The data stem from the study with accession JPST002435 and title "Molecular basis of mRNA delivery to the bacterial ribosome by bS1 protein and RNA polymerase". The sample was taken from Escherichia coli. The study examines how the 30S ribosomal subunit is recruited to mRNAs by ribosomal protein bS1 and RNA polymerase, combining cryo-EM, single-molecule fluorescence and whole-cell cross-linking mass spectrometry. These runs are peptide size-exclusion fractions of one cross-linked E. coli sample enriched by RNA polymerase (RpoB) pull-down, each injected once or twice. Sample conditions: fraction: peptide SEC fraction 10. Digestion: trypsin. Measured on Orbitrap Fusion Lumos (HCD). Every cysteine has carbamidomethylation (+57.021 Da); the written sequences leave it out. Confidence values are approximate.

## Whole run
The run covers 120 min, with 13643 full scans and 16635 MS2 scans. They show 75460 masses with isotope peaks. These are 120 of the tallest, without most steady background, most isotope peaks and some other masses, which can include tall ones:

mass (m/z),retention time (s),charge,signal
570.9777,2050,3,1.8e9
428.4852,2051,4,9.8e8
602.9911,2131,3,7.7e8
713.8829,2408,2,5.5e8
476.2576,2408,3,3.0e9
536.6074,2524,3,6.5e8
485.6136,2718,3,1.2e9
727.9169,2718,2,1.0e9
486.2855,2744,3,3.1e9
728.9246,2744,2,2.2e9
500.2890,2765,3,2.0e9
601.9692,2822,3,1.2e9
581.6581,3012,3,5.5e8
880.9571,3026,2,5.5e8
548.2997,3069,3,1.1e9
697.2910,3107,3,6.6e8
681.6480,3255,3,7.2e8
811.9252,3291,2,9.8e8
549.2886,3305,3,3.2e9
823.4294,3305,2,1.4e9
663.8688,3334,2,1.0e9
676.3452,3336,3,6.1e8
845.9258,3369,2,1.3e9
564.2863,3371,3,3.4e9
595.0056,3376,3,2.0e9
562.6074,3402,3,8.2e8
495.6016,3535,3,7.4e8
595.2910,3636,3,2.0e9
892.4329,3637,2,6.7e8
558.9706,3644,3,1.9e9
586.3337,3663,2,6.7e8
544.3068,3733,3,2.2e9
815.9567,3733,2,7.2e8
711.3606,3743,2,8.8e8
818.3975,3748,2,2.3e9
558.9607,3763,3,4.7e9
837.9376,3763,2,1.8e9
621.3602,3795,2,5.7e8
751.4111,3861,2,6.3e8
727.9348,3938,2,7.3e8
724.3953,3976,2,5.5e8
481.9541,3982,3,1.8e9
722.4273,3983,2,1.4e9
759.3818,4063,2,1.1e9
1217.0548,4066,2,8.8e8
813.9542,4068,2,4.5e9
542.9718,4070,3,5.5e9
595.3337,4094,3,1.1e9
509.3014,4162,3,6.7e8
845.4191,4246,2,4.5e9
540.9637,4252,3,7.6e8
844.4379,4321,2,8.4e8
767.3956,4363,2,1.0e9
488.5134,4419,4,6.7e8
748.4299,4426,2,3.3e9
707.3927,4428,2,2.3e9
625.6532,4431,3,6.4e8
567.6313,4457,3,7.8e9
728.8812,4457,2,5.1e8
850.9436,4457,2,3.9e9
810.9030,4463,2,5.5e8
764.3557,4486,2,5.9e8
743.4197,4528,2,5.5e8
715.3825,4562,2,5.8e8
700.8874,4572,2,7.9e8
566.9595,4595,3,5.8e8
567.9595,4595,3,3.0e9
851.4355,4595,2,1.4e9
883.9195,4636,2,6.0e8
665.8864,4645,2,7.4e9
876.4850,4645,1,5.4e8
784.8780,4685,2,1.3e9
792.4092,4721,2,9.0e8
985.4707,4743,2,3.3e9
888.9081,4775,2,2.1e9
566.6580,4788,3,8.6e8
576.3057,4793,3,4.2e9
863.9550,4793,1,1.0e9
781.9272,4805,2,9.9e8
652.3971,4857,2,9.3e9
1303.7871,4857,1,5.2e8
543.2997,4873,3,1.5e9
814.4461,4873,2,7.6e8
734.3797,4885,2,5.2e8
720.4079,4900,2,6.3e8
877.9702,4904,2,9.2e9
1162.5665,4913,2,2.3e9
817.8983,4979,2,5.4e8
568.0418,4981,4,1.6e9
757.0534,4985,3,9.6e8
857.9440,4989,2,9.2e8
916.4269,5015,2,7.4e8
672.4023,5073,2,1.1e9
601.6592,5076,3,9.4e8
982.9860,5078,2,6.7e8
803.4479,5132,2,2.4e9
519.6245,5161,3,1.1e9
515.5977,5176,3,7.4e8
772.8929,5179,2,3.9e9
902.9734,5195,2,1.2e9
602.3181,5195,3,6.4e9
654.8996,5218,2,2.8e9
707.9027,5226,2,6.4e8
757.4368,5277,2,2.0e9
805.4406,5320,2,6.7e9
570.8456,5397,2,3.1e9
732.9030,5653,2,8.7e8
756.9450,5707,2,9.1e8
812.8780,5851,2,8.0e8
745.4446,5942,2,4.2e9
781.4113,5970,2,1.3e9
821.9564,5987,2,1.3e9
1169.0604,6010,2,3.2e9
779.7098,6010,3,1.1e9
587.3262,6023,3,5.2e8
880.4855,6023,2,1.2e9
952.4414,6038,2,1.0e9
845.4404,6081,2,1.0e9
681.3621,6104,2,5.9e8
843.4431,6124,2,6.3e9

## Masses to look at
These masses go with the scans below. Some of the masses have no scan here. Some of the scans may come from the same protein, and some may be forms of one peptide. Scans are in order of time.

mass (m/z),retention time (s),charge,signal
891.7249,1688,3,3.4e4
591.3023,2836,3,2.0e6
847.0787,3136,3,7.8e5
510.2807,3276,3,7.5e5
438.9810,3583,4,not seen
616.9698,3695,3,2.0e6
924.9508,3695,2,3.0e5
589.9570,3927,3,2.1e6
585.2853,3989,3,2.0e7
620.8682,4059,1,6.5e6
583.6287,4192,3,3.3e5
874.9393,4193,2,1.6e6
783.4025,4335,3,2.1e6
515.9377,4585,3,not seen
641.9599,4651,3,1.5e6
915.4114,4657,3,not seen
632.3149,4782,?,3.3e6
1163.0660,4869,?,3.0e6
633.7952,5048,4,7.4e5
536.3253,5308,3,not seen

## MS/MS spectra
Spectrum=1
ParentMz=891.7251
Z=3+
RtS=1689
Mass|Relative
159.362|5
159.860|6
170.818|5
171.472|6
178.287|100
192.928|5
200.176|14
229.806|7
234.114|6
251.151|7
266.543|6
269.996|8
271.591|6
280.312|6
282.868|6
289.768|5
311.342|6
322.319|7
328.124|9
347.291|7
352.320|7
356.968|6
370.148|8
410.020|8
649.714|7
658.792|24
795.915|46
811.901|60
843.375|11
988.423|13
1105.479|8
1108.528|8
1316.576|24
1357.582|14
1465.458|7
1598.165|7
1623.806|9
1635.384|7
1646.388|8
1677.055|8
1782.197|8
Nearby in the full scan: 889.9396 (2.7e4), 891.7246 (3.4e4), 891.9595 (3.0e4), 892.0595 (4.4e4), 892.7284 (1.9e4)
Rank 1: KDEPTQSSDPGSQPNSE(me)EQAGGEER - 10%; else KDEPTQSSDPGSQPNSEE(me)QAGGEER - 10%; else KDEPTQSSDPGSQPNSEEQAGGE(me)ER - 10%; else KDEPTQSSDPGSQPNSEEQAGGEE(me)R - 10%
Explained peaks (top candidate): [(658.79, "y12++"), (1316.58, "y12"), (1357.58, "b13"), (988.42, "b9"), (843.38, "y16++"), (1105.48, "y10")]

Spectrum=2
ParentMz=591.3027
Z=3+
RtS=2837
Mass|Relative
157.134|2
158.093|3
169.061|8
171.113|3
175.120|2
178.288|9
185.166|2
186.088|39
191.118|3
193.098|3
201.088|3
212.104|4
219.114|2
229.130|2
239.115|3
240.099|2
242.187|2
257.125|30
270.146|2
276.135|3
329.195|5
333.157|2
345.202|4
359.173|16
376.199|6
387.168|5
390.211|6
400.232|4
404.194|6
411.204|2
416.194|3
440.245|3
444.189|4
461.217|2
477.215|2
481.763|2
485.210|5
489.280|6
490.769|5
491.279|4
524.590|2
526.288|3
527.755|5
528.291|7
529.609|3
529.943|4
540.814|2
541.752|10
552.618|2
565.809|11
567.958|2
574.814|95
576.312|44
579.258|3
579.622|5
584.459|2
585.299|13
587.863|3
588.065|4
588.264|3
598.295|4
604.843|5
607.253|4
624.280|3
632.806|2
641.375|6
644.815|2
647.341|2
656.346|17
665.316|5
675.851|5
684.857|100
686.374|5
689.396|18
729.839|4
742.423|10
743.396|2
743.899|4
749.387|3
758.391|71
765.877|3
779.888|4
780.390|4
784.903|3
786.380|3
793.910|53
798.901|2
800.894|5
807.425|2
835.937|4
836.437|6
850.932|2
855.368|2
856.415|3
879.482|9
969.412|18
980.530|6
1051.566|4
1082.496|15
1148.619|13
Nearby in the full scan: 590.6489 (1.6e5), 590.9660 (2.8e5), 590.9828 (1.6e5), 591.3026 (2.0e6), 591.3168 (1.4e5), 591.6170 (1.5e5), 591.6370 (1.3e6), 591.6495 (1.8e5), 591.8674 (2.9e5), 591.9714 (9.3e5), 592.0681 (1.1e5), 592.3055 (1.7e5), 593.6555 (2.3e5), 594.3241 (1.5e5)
Rank 1: ANAFGYPATHTIQAPGR - 99%
Explained peaks: [(684.86, "y13++"), (574.81, "y11++"), (758.39, "y14++"), (793.91, "y15++"), (186.09, "b2"), (257.13, "b3"), (656.35, "y12++"), (1148.62, "y11"), (585.30, "p-H2O+++"), (565.81, "y11-H2O++"), (742.42, "y7"), (879.48, "y8"), (169.06, "b2-NH3"), (528.29, "y5"), (376.20, "a4"), (641.38, "y6"), (404.19, "b4"), (980.53, "y9"), (675.85, "y13-H2O++"), (387.17, "b4-NH3"), (490.77, "y9++"), (329.20, "y3"), (1051.57, "y10"), (444.19, "b5-NH3"), (607.25, "b6-NH3"), (529.94, "y15+++ iso1"), (400.23, "y4"), (749.39, "y14-H2O++"), (784.90, "y15-H2O++"), (624.28, "b6"), (239.12, "b3-H2O"), (276.14, "AFG internal"), (191.12, "AF-CO internal"), (529.61, "y15+++"), (440.25, "y8++"), (526.29, "y10++"), (158.09, "a2"), (647.34, "y12-H2O++"), (481.76, "y9-H2O++"), (240.10, "b3-NH3"), (219.11, "AF internal"), (175.12, "y1"), (333.16, "NAF internal"), (850.93, "y16++"), (270.15, "PAT internal"), (461.22, "b5"), (229.13, "a3")]

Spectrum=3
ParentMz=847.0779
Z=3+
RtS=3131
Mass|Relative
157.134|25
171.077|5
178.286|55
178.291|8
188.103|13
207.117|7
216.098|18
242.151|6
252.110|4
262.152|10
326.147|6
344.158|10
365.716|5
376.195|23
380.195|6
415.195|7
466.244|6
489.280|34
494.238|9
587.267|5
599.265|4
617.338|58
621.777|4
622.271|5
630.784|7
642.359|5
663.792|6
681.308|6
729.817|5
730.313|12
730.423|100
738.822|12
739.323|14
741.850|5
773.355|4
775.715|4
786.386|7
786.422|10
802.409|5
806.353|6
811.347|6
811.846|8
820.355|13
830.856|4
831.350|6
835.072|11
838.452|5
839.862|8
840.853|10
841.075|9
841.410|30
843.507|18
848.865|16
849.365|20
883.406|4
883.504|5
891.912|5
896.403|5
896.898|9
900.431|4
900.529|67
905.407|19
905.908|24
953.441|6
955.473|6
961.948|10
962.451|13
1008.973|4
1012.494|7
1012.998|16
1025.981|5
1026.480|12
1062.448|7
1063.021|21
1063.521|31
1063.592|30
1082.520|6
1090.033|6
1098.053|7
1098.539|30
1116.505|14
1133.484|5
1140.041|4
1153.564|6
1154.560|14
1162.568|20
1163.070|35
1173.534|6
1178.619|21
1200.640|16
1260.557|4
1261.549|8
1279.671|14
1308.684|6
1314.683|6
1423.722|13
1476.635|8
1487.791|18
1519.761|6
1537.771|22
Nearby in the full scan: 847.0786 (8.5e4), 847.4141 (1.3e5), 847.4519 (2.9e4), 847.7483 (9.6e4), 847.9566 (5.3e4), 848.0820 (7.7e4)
Rank 1: NTQATNRNTDGSTDYGILQINSR - 99%
Explained peaks: [(730.42, "y6"), (900.53, "y8"), (617.34, "y5"), (1163.07, "y21++ iso1"), (489.28, "y4"), (1063.52, "y19++ iso1"), (1098.54, "y20++"), (1063.59, "y9"), (841.41, "p-NH3+++"), (905.91, "b17++ iso1"), (376.20, "y3"), (1063.02, "y19++"), (1178.62, "y10"), (1162.57, "y21++"), (849.37, "b16++ iso1"), (905.41, "b17++"), (843.51, "y7"), (216.10, "b2"), (848.87, "b16++"), (1013.00, "y18++ iso1"), (739.32, "b14++ iso1"), (1116.51, "b10"), (1279.67, "y11"), (962.45, "b18++ iso1"), (1423.72, "y13"), (820.36, "b15++"), (188.10, "a2"), (1026.48, "b19++ iso1"), (738.82, "b14++"), (730.31, "b14-NH3++"), (262.15, "y2"), (344.16, "b3"), (961.95, "b18++"), (896.90, "b17-NH3++"), (841.08, "p-H2O+++"), (839.86, "b16-H2O++"), (811.85, "b15-NH3++"), (1476.64, "b14"), (1012.49, "y18++"), (630.78, "b12++"), (415.20, "b4"), (786.39, "b7"), (811.35, "b15-H2O++"), (953.44, "b18-NH3++"), (681.31, "b13++"), (955.47, "y17++"), (242.15, "LQ internal"), (326.15, "b3-H2O"), (1153.56, "y21-H2O++"), (1082.52, "b20++"), (1090.03, "y20-NH3++"), (1173.53, "b11"), (729.82, "b14-H2O++"), (1025.98, "b19++"), (622.27, "b12-NH3++"), (587.27, "b11++"), (365.72, "y6++"), (896.40, "b17-H2O++"), (883.50, "y8-NH3"), (621.78, "b12-H2O++"), (1260.56, "b12"), (883.41, "b8-NH3"), (900.43, "b8")]

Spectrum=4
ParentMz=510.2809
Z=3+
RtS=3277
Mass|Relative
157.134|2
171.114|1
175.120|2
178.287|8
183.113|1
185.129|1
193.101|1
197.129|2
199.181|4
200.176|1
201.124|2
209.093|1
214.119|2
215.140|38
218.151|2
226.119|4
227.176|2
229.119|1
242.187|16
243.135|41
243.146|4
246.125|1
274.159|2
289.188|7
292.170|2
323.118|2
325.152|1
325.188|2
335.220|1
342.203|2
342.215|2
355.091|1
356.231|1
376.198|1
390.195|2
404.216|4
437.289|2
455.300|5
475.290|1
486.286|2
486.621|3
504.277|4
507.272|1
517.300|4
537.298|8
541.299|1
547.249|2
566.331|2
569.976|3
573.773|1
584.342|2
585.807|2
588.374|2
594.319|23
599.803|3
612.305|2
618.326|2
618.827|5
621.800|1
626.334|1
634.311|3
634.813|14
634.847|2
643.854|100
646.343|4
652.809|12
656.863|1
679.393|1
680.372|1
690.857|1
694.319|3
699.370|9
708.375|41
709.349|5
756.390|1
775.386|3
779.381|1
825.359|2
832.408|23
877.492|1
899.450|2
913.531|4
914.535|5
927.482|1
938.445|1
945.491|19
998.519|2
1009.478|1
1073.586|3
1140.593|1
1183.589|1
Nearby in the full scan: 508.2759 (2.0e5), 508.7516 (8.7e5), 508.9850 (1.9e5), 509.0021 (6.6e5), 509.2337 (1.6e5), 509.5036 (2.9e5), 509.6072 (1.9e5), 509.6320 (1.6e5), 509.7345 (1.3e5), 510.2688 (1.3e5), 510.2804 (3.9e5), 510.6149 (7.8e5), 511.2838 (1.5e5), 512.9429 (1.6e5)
Rank 1: LEVNKLGEELDAAK - 99%
Explained peaks: [(643.85, "y12++"), (708.38, "y13++"), (243.14, "b2"), (215.14, "a2"), (832.41, "y8"), (594.32, "y11++"), (945.49, "y9"), (242.19, "KL internal"), (699.37, "y13-H2O++"), (537.30, "y10++"), (289.19, "y3"), (455.30, "VNKL internal"), (646.34, "y6"), (243.15, "NK internal"), (517.30, "y5"), (404.22, "y4"), (504.28, "p-H2O+++"), (1073.59, "y10"), (775.39, "y7"), (634.85, "y12-H2O++"), (218.15, "y2"), (214.12, "VN internal"), (342.20, "b3"), (342.22, "VNK internal"), (566.33, "b5-H2O"), (585.81, "y11-NH3++"), (584.34, "b5"), (201.12, "y2-NH3"), (356.23, "NKL internal"), (229.12, "EV internal"), (171.11, "LG internal"), (927.48, "y9-H2O")]
Apparently also in the isolation window: ILTGHALMFEQDR (3+), giving y1 175.12, b2 227.18, y4 547.25, y5 694.32, y6 825.36, y7 938.45, y8 1009.48

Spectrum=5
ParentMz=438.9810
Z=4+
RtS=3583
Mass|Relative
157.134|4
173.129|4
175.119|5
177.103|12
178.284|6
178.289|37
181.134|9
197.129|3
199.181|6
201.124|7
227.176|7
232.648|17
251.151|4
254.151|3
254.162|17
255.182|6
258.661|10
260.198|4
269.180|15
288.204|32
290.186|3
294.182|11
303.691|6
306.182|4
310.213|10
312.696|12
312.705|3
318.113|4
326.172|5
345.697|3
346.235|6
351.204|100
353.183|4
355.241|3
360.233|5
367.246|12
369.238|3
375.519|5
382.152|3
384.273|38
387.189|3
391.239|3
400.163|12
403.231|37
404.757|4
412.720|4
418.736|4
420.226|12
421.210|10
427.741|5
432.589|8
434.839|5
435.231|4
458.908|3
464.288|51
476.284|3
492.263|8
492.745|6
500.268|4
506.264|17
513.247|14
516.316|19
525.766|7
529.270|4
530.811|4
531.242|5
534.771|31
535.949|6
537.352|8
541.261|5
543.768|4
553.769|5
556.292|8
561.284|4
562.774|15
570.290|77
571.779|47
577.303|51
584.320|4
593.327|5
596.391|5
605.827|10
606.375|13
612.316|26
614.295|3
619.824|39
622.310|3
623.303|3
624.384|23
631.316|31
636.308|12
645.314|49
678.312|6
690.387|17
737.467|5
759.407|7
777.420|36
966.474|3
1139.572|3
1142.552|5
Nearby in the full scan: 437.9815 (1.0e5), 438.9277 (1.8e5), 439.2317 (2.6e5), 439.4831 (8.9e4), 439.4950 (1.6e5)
Rank 1: FDHLVKEDTGFIGFK - 99%
Explained peaks: [(351.20, "y3"), (464.29, "y4"), (645.31, "b11++"), (571.78, "b10++"), (612.32, "b5"), (232.65, "y4++"), (562.77, "b10-H2O++"), (513.25, "b4"), (400.16, "b3"), (636.31, "b11-H2O++"), (294.18, "y2"), (535.95, "y14+++"), (492.75, "b8++"), (1142.55, "b10"), (306.18, "y5++"), (584.32, "a5"), (435.23, "b7++"), (966.47, "b8-H2O"), (382.15, "b3-H2O")]

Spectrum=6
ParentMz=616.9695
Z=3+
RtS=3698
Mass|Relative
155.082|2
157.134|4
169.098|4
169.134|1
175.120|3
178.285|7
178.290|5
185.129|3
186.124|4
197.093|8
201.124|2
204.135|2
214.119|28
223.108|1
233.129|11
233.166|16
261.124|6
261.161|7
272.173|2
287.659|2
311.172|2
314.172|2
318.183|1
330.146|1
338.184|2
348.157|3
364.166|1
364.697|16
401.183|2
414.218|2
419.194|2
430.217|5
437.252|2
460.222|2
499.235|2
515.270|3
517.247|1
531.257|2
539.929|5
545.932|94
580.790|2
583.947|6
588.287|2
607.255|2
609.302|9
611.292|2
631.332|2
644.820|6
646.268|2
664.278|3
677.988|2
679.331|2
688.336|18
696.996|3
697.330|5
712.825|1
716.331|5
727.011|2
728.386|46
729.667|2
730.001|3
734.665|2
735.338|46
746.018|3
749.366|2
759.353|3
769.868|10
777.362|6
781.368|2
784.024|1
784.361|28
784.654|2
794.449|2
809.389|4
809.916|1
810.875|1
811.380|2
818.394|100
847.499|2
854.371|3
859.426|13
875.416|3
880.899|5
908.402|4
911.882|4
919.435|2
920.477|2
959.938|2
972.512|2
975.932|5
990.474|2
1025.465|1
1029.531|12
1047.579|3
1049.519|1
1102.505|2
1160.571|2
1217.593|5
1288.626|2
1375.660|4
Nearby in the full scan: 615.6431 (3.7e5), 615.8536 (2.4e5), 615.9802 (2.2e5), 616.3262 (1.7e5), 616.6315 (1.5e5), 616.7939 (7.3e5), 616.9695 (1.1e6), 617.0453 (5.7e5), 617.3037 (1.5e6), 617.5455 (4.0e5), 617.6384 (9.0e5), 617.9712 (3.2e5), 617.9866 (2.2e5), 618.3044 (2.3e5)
Rank 1: VNPYSAGMGLMPGHVYR - 99%
Explained peaks: [(818.39, "y15++"), (545.93, "y15+++"), (728.39, "y6"), (214.12, "b2"), (688.34, "y13++"), (364.70, "y6++"), (859.43, "y7"), (1029.53, "y9"), (233.13, "PY-CO internal"), (769.87, "y14++"), (609.30, "y11++"), (197.09, "b2-NH3"), (583.95, "y16+++"), (644.82, "y12++"), (261.12, "PY internal"), (430.22, "y7++"), (1217.59, "y11"), (1375.66, "y13"), (809.39, "y15-H2O++"), (186.12, "a2"), (515.27, "y9++"), (348.16, "PYS internal"), (875.42, "y16++"), (175.12, "y1"), (631.33, "y5"), (1288.63, "y12"), (972.51, "y8"), (580.79, "y10++"), (611.29, "p-NH3+++"), (419.19, "PYSA internal"), (338.18, "y2"), (1160.57, "y10"), (437.25, "y3"), (311.17, "b3"), (607.26, "PYSAGM internal"), (287.66, "y4++"), (679.33, "y13-H2O++"), (990.47, "b10"), (155.08, "PG internal"), (330.15, "PYS-H2O internal")]

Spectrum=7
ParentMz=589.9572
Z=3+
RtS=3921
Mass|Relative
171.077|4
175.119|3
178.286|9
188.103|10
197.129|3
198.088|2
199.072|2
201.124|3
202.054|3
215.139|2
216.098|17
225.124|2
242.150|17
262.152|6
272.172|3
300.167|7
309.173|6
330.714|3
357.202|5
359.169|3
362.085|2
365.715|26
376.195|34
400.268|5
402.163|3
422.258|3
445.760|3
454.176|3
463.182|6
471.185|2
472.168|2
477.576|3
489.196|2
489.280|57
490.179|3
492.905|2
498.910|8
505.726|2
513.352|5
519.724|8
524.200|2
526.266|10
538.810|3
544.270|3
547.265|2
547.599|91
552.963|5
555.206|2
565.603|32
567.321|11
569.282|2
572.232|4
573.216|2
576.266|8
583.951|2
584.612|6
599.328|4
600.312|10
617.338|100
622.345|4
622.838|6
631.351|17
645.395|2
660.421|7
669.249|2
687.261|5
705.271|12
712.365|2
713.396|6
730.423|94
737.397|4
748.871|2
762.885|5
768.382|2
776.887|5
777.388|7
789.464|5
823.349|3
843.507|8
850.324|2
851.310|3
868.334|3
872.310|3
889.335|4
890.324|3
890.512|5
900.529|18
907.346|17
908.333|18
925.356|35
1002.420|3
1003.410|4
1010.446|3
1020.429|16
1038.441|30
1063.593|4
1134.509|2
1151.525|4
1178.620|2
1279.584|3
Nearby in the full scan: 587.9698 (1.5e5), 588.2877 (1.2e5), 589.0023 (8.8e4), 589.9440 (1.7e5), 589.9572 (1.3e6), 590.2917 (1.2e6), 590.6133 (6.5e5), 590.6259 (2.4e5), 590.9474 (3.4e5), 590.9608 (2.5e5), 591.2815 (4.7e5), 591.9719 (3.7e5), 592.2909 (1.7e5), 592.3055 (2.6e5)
Rank 1: no confident match

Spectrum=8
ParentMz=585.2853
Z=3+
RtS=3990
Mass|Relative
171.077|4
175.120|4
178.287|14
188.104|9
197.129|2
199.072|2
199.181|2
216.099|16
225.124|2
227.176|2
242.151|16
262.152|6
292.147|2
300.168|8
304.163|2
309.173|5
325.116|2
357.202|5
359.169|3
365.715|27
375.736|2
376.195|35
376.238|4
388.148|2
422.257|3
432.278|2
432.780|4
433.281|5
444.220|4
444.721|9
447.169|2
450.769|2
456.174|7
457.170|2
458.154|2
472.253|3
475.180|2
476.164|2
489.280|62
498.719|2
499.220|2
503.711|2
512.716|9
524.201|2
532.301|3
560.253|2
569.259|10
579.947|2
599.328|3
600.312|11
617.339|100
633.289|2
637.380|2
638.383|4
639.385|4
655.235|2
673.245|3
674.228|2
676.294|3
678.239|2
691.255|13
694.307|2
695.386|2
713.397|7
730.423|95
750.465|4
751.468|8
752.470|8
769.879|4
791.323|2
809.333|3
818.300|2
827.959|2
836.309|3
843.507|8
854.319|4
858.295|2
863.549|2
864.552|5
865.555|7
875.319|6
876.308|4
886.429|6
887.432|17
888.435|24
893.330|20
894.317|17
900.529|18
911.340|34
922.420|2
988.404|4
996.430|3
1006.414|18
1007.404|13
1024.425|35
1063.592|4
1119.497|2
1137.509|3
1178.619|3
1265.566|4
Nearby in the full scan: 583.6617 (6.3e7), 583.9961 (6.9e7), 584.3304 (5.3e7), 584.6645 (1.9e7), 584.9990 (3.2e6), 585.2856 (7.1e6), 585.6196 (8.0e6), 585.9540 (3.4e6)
Relative to scan 3, the neutral mass is about 785.38 Da lighter. Recurring here: scan 3's y4, y5, y6, y6++, y7, y8, y9 and y10. Shifted by that mass, divided by the ion's charge: scan 3's b11 to 388.15 (b4 here), b12 to 475.18 (b5 here), b14 to 691.26 (b7 here), y21++ to 769.88 (y14++ here).
Rank 1: NTDGSTDYGILQINSR - 99%
Explained peaks: [(617.34, "y5"), (730.42, "y6"), (489.28, "y4"), (1024.43, "b10"), (376.20, "y3"), (911.34, "b9"), (365.72, "y6++"), (893.33, "b9-H2O"), (900.53, "y8"), (1006.41, "b10-H2O"), (894.32, "b9-NH3"), (216.10, "b2"), (242.15, "LQ internal"), (691.26, "b7"), (1007.40, "b10-NH3"), (600.31, "y5-NH3"), (188.10, "a2"), (300.17, "y5-H2O++"), (843.51, "y7"), (713.40, "y6-NH3"), (262.15, "y2"), (357.20, "y6-NH3++"), (309.17, "y5++"), (175.12, "y1"), (1265.57, "b12"), (1063.59, "y9"), (854.32, "b8"), (769.88, "y14++"), (673.25, "b7-H2O"), (599.33, "y5-H2O"), (1178.62, "y10"), (1137.51, "b11"), (532.30, "y9++"), (359.17, "y3-NH3"), (996.43, "a10"), (836.31, "b8-H2O"), (472.25, "y4-NH3"), (422.26, "y7++"), (475.18, "b5"), (1119.50, "b11-H2O"), (199.18, "IL-CO internal"), (227.18, "IL internal"), (199.07, "b2-NH3"), (458.15, "b5-NH3"), (457.17, "b5-H2O"), (388.15, "b4"), (450.77, "y8++"), (674.23, "b7-NH3")]

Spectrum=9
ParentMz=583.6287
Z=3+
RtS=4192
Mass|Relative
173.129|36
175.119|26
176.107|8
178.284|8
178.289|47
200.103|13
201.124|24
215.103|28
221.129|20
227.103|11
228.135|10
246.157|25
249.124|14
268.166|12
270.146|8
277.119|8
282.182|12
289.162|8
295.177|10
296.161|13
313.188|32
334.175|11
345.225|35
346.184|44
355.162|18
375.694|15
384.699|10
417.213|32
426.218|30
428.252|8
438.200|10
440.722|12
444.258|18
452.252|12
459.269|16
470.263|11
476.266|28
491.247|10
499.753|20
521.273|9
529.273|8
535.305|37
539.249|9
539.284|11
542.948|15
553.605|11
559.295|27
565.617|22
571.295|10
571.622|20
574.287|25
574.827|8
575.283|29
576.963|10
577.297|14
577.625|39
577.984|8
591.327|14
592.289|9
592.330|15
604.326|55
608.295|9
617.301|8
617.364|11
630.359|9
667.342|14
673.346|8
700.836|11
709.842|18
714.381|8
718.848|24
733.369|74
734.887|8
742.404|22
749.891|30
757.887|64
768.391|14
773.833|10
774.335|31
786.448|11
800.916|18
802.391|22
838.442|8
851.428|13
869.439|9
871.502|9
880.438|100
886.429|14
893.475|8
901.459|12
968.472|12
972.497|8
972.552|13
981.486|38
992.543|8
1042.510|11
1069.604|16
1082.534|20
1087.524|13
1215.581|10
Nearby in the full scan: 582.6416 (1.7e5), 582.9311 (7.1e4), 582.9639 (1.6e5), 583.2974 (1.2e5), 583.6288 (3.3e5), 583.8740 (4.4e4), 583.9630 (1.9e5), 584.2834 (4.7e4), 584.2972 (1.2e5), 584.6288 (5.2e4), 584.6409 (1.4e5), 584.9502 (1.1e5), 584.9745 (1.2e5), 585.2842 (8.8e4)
Rank 1: QAIPEQTTFEQMVAR - 99%
Explained peaks: [(880.44, "y7"), (733.37, "y6"), (604.33, "y5"), (577.63, "p-H2O+++"), (981.49, "y8"), (345.23, "y3"), (313.19, "b3"), (476.27, "y4"), (175.12, "y1"), (246.16, "y2"), (718.85, "y12++"), (802.39, "y14-NH3++"), (1082.53, "y9"), (709.84, "y12-H2O++"), (355.16, "PEQ internal"), (667.34, "b6"), (768.39, "b7"), (200.10, "b2"), (851.43, "b8-H2O"), (296.16, "b3-NH3"), (440.72, "y7++"), (282.18, "AIP internal"), (539.28, "b5"), (491.25, "y8++"), (295.18, "b3-H2O"), (521.27, "b5-H2O"), (869.44, "b8")]

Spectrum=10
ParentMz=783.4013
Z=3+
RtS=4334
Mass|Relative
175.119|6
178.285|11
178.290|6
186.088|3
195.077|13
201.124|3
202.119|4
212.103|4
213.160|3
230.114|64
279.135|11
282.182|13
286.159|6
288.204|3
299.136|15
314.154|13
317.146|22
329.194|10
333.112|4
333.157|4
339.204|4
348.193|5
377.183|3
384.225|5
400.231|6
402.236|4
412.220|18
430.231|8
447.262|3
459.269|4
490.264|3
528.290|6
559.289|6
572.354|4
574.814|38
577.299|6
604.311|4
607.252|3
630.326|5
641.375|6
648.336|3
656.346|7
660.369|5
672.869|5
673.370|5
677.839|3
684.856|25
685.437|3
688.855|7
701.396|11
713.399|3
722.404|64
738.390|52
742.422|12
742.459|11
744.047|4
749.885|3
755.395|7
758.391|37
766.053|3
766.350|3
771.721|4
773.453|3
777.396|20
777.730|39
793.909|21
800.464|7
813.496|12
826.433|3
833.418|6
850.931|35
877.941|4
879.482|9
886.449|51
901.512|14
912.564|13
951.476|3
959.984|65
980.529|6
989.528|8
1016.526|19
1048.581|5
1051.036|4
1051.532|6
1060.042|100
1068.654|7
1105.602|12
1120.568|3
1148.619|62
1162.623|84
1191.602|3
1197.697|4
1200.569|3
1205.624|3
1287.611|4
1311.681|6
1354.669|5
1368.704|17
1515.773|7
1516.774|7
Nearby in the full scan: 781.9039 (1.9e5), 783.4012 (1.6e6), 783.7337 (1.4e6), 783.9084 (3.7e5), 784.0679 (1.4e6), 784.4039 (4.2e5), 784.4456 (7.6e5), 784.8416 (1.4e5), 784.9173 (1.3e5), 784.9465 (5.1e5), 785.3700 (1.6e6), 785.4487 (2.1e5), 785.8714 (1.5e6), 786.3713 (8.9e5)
Compared with scan 2, this peptide measures about 576.30 Da heavier. The peaks in common include scan 2's y9, y11, y11++, y12++, y13++, y14++, y15++ and y16++. Shifted by that mass: scan 2's b3 to 833.42 (b8 here), b6 to 1200.57 (b11 here).
Rank 1: TQSLFANAFGYPATHTIQAPGR - 99%
Explained peaks: [(1060.04, "y20++"), (959.98, "y18++"), (230.11, "b2"), (1148.62, "y11"), (886.45, "y17++"), (777.73, "p-NH3+++"), (574.81, "y11++"), (758.39, "y14++"), (850.93, "y16++"), (684.86, "y13++"), (317.15, "b3"), (793.91, "y15++"), (777.40, "p-H2O+++"), (1016.53, "y19++"), (412.22, "b4-H2O"), (1368.70, "y13"), (299.14, "b3-H2O"), (742.42, "y7"), (329.19, "y3"), (879.48, "y8"), (430.23, "b4"), (1516.77, "y14 iso1"), (1515.77, "y14"), (656.35, "y12++"), (1311.68, "y12"), (833.42, "b8"), (528.29, "y5"), (641.38, "y6"), (577.30, "b5"), (559.29, "b5-H2O"), (400.23, "y4"), (980.53, "y9"), (1051.53, "y20-NH3++"), (175.12, "y1"), (630.33, "b6-H2O"), (348.19, "SLF internal"), (212.10, "b2-H2O"), (202.12, "a2"), (402.24, "a4"), (1051.04, "y20-H2O++"), (877.94, "y17-NH3++"), (333.16, "FAN internal"), (951.48, "y18-NH3++"), (648.34, "b6"), (186.09, "AN internal"), (1200.57, "b11"), (201.12, "SL internal")]

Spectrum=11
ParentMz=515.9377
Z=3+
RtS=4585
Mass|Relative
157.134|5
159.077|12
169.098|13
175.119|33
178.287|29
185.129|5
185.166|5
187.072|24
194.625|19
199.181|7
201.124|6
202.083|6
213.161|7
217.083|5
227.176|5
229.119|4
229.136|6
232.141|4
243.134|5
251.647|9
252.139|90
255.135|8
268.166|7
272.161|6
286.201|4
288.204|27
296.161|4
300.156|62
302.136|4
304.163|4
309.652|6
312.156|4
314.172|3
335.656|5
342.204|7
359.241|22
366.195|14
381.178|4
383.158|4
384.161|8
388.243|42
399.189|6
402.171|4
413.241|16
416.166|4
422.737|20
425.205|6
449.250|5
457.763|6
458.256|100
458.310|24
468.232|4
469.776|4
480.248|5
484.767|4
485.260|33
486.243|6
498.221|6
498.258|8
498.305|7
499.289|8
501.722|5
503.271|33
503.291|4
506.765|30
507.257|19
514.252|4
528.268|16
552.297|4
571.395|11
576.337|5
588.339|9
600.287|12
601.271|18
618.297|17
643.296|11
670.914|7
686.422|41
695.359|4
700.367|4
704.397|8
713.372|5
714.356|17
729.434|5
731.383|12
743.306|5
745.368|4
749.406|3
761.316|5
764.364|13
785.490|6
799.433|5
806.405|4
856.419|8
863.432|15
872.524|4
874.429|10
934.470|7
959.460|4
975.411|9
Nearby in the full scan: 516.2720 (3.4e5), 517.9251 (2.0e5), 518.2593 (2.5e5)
Rank 1: EALEACSVDLVALR - 99%
Explained peaks: [(686.42, "y6"), (175.12, "y1"), (288.20, "y2"), (458.31, "y4"), (359.24, "y3"), (571.40, "y5"), (975.41, "b9"), (425.21, "b4-H2O"), (785.49, "y7"), (743.31, "b7-H2O"), (761.32, "b7"), (700.37, "y13-NH3++"), (514.25, "b5"), (872.52, "y8"), (296.16, "b3-H2O"), (552.30, "y10++"), (286.20, "y5++"), (314.17, "b3")]

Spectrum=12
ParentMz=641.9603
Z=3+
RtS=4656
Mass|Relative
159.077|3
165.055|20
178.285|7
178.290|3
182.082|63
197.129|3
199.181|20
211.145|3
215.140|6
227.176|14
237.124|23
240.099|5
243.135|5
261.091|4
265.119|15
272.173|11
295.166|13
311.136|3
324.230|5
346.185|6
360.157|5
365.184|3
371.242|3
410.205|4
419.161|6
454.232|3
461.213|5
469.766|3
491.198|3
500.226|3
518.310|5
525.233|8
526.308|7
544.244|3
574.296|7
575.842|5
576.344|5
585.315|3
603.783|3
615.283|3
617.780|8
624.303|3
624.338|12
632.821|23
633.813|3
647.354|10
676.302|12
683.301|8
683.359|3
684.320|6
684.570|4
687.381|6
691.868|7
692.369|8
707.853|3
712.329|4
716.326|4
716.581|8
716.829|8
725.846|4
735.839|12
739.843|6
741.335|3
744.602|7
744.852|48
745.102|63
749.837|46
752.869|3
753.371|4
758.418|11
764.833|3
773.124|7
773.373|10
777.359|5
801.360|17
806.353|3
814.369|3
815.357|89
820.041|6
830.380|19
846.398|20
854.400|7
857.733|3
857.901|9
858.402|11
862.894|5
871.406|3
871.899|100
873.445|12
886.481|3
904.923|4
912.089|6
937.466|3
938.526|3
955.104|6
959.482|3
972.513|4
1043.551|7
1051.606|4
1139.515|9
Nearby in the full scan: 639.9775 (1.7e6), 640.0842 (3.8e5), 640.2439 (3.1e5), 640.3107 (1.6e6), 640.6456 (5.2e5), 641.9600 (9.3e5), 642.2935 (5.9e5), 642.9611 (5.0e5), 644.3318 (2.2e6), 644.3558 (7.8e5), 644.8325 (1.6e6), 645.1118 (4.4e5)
Rank 1: unassigned

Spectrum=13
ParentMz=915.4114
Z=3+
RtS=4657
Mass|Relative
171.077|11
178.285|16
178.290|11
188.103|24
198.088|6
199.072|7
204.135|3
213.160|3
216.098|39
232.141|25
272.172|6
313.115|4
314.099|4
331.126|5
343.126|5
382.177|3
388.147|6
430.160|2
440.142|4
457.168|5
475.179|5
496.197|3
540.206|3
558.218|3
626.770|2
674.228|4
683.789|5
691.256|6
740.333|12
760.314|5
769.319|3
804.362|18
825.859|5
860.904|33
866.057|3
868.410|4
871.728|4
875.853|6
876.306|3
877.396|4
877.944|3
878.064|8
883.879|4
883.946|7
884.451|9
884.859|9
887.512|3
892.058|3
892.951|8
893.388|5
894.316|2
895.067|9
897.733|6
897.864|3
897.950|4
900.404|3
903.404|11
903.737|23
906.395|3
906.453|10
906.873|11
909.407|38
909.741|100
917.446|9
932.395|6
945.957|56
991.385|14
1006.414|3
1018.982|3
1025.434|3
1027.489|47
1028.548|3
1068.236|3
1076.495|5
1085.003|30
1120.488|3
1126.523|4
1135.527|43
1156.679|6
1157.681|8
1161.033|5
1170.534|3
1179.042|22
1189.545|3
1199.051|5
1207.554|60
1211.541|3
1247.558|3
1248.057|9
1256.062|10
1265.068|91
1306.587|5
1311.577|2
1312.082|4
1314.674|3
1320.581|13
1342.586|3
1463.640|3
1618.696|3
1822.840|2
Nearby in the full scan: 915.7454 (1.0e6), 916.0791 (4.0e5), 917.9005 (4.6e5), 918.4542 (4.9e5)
Rank 1: NTDGSTDYGILQINSRW(ox)WCNDGR - 35%; else NTDGSTDYGILQINSRWW(ox)CNDGR - 35%
Explained peaks (top candidate): [(909.74, "p-NH3+++"), (1265.07, "y21++"), (1207.55, "y20++"), (945.96, "y15++"), (1027.49, "y16++"), (1135.53, "y18++"), (216.10, "b2"), (909.41, "p-H2O+++"), (860.90, "y13++"), (1085.00, "y17++"), (232.14, "y2"), (188.10, "a2"), (1179.04, "y19++"), (804.36, "y12++"), (991.39, "y7-H2O"), (740.33, "y11++"), (1256.06, "y21-H2O++"), (917.45, "y14++"), (199.07, "b2-NH3"), (691.26, "b7"), (198.09, "b2-H2O"), (388.15, "b4"), (1076.50, "y17-NH3++"), (683.79, "y10++"), (331.13, "b3"), (1199.05, "y20-NH3++"), (457.17, "b5-H2O"), (1306.59, "y22-H2O++"), (475.18, "b5"), (1126.52, "y18-H2O++"), (674.23, "b7-NH3"), (877.40, "y22+++"), (868.41, "b16++"), (313.12, "b3-H2O"), (314.10, "b3-NH3"), (1247.56, "b12-H2O"), (1018.98, "y16-NH3++"), (1120.49, "b11-NH3"), (496.20, "y7-H2O++"), (1170.53, "y19-NH3++"), (558.22, "b6-H2O"), (1006.41, "b10-H2O"), (894.32, "b9-NH3"), (626.77, "y9++")]

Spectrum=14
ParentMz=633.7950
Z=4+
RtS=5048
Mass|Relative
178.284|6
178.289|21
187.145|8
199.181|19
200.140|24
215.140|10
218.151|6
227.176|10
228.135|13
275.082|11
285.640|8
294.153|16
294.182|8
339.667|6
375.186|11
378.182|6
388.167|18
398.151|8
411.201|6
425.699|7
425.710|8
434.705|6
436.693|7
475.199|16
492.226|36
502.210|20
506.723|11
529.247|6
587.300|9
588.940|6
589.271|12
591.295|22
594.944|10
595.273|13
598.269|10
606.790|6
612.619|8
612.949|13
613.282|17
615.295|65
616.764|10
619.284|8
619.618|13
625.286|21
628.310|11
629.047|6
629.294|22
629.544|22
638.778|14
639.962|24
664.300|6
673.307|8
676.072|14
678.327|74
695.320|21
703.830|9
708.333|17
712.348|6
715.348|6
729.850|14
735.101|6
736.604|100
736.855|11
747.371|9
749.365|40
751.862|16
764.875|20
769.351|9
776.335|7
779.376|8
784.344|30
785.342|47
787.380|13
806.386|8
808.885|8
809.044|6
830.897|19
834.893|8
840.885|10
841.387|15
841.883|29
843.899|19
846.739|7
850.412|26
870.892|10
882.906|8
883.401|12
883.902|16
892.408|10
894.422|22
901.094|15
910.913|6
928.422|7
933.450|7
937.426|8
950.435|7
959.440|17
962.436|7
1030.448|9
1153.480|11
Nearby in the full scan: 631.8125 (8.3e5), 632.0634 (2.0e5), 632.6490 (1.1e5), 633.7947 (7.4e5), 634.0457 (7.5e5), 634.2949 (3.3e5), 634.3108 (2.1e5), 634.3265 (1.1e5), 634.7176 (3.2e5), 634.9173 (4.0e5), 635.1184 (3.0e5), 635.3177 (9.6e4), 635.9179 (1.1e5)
Rank 1: NLCNIPCSALLSSDITASVNCAK with an aluminium ion in place of three protons (+23.958 Da) (unlocalised) - 90%
Explained peaks: [(678.33, "y6"), (615.30, "b5"), (749.37, "y7"), (492.23, "y4"), (850.41, "y8"), (200.14, "a2"), (591.30, "y5"), (629.54, "p-NH3++++"), (629.29, "p-H2O++++"), (695.32, "y13++"), (502.21, "b4"), (830.90, "y16++"), (388.17, "b3"), (959.44, "y18++"), (475.20, "y4-NH3"), (751.86, "y14++"), (638.78, "y12++"), (228.14, "b2"), (787.38, "y15++"), (375.19, "y7++"), (598.27, "b5-NH3"), (587.30, "a5"), (1030.45, "b9"), (425.71, "y8++"), (950.44, "y18-H2O++"), (378.18, "y3"), (529.25, "PCSAL internal"), (218.15, "y2"), (339.67, "y6++"), (910.91, "y17++"), (712.35, "b6")]

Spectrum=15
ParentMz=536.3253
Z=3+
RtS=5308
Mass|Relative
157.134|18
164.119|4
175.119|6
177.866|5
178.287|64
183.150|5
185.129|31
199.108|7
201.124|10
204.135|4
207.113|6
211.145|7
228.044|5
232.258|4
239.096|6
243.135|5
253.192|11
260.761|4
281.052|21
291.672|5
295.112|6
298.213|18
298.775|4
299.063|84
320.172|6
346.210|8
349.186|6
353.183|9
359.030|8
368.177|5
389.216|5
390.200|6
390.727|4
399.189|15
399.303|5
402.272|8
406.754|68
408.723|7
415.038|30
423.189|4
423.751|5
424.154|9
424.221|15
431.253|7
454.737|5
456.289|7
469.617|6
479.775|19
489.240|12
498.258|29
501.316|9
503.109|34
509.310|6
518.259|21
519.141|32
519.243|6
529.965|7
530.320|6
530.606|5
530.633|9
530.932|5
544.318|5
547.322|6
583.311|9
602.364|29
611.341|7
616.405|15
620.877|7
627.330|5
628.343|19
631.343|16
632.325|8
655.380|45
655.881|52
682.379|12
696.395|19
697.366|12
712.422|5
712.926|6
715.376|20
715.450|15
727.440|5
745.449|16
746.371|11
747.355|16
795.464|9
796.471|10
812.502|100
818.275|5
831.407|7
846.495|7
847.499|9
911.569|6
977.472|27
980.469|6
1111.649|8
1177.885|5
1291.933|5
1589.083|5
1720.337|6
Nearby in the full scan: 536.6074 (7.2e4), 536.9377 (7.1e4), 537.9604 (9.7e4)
Rank 1: ALIPTAEVPLTNLVR - 99%
Explained peaks: [(812.50, "y7"), (406.75, "y7++"), (655.88, "y12++ iso1"), (655.38, "y12++"), (185.13, "b2"), (602.36, "y5"), (498.26, "PTAEV internal"), (696.40, "b7"), (298.21, "b3"), (157.13, "a2"), (399.19, "PTAE internal"), (715.45, "y6"), (501.32, "y4"), (795.46, "b8"), (1111.65, "y10"), (456.29, "y8++"), (911.57, "y8"), (530.32, "p-H2O+++"), (175.12, "y1"), (547.32, "y10-H2O++")]

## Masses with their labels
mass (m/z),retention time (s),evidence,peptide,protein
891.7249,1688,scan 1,KDEPTQSSDPGSQPNSE(me)EQAGGEER (only a guess),"clpA, if the peptide is right"
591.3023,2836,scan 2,ANAFGYPATHTIQAPGR,galK
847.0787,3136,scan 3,NTQATNRNTDGSTDYGILQINSR,"LYZ of Gallus gallus, a contaminant"
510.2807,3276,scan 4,LEVNKLGEELDAAK,serS
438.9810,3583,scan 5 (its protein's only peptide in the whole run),FDHLVKEDTGFIGFK,preA (rests on one peptide)
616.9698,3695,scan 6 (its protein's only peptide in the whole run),VNPYSAGMGLMPGHVYR,gabT (rests on one peptide)
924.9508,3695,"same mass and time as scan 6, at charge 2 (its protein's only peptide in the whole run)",VNPYSAGMGLMPGHVYR,gabT (rests on one peptide)
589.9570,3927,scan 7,unassigned,-
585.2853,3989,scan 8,NTDGSTDYGILQINSR,"LYZ of Gallus gallus, a contaminant"
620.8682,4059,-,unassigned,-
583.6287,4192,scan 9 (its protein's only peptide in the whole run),QAIPEQTTFEQMVAR,entC (rests on one peptide)
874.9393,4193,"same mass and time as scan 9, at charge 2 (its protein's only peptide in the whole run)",QAIPEQTTFEQMVAR,entC (rests on one peptide)
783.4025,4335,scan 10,TQSLFANAFGYPATHTIQAPGR,galK
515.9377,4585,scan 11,EALEACSVDLVALR,clpA
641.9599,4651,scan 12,unassigned,-
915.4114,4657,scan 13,NTDGSTDYGILQINSRW(ox)WCNDGR (only a guess),"LYZ of Gallus gallus, a contaminant, if the peptide is right"
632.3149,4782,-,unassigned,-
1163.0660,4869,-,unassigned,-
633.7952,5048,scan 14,NLCNIPCSALLSSDITASVNCAK with an aluminium ion in place of three protons (+23.958 Da); the site is not settled,"LYZ of Gallus gallus, a contaminant"
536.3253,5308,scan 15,ALIPTAEVPLTNLVR,serS

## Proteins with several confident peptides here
- Scans 2 and 10: 2 peptides of Galactokinase (galK, P0A6T4). These scans cover residues 7-28 of its 382 residues.
- Scans 3, 8 and 14: 3 peptides of Lysozyme C (LYZ, P00698, Gallus gallus), a common contaminant. These scans cover residues 57-79 and 92-114 of its 147 residues. Scan 13 may belong here too.
- Scans 4 and 15: 2 peptides of Serine--tRNA ligase (serS, P0A8L3). These scans cover residues 73-86 and 233-247 of its 430 residues.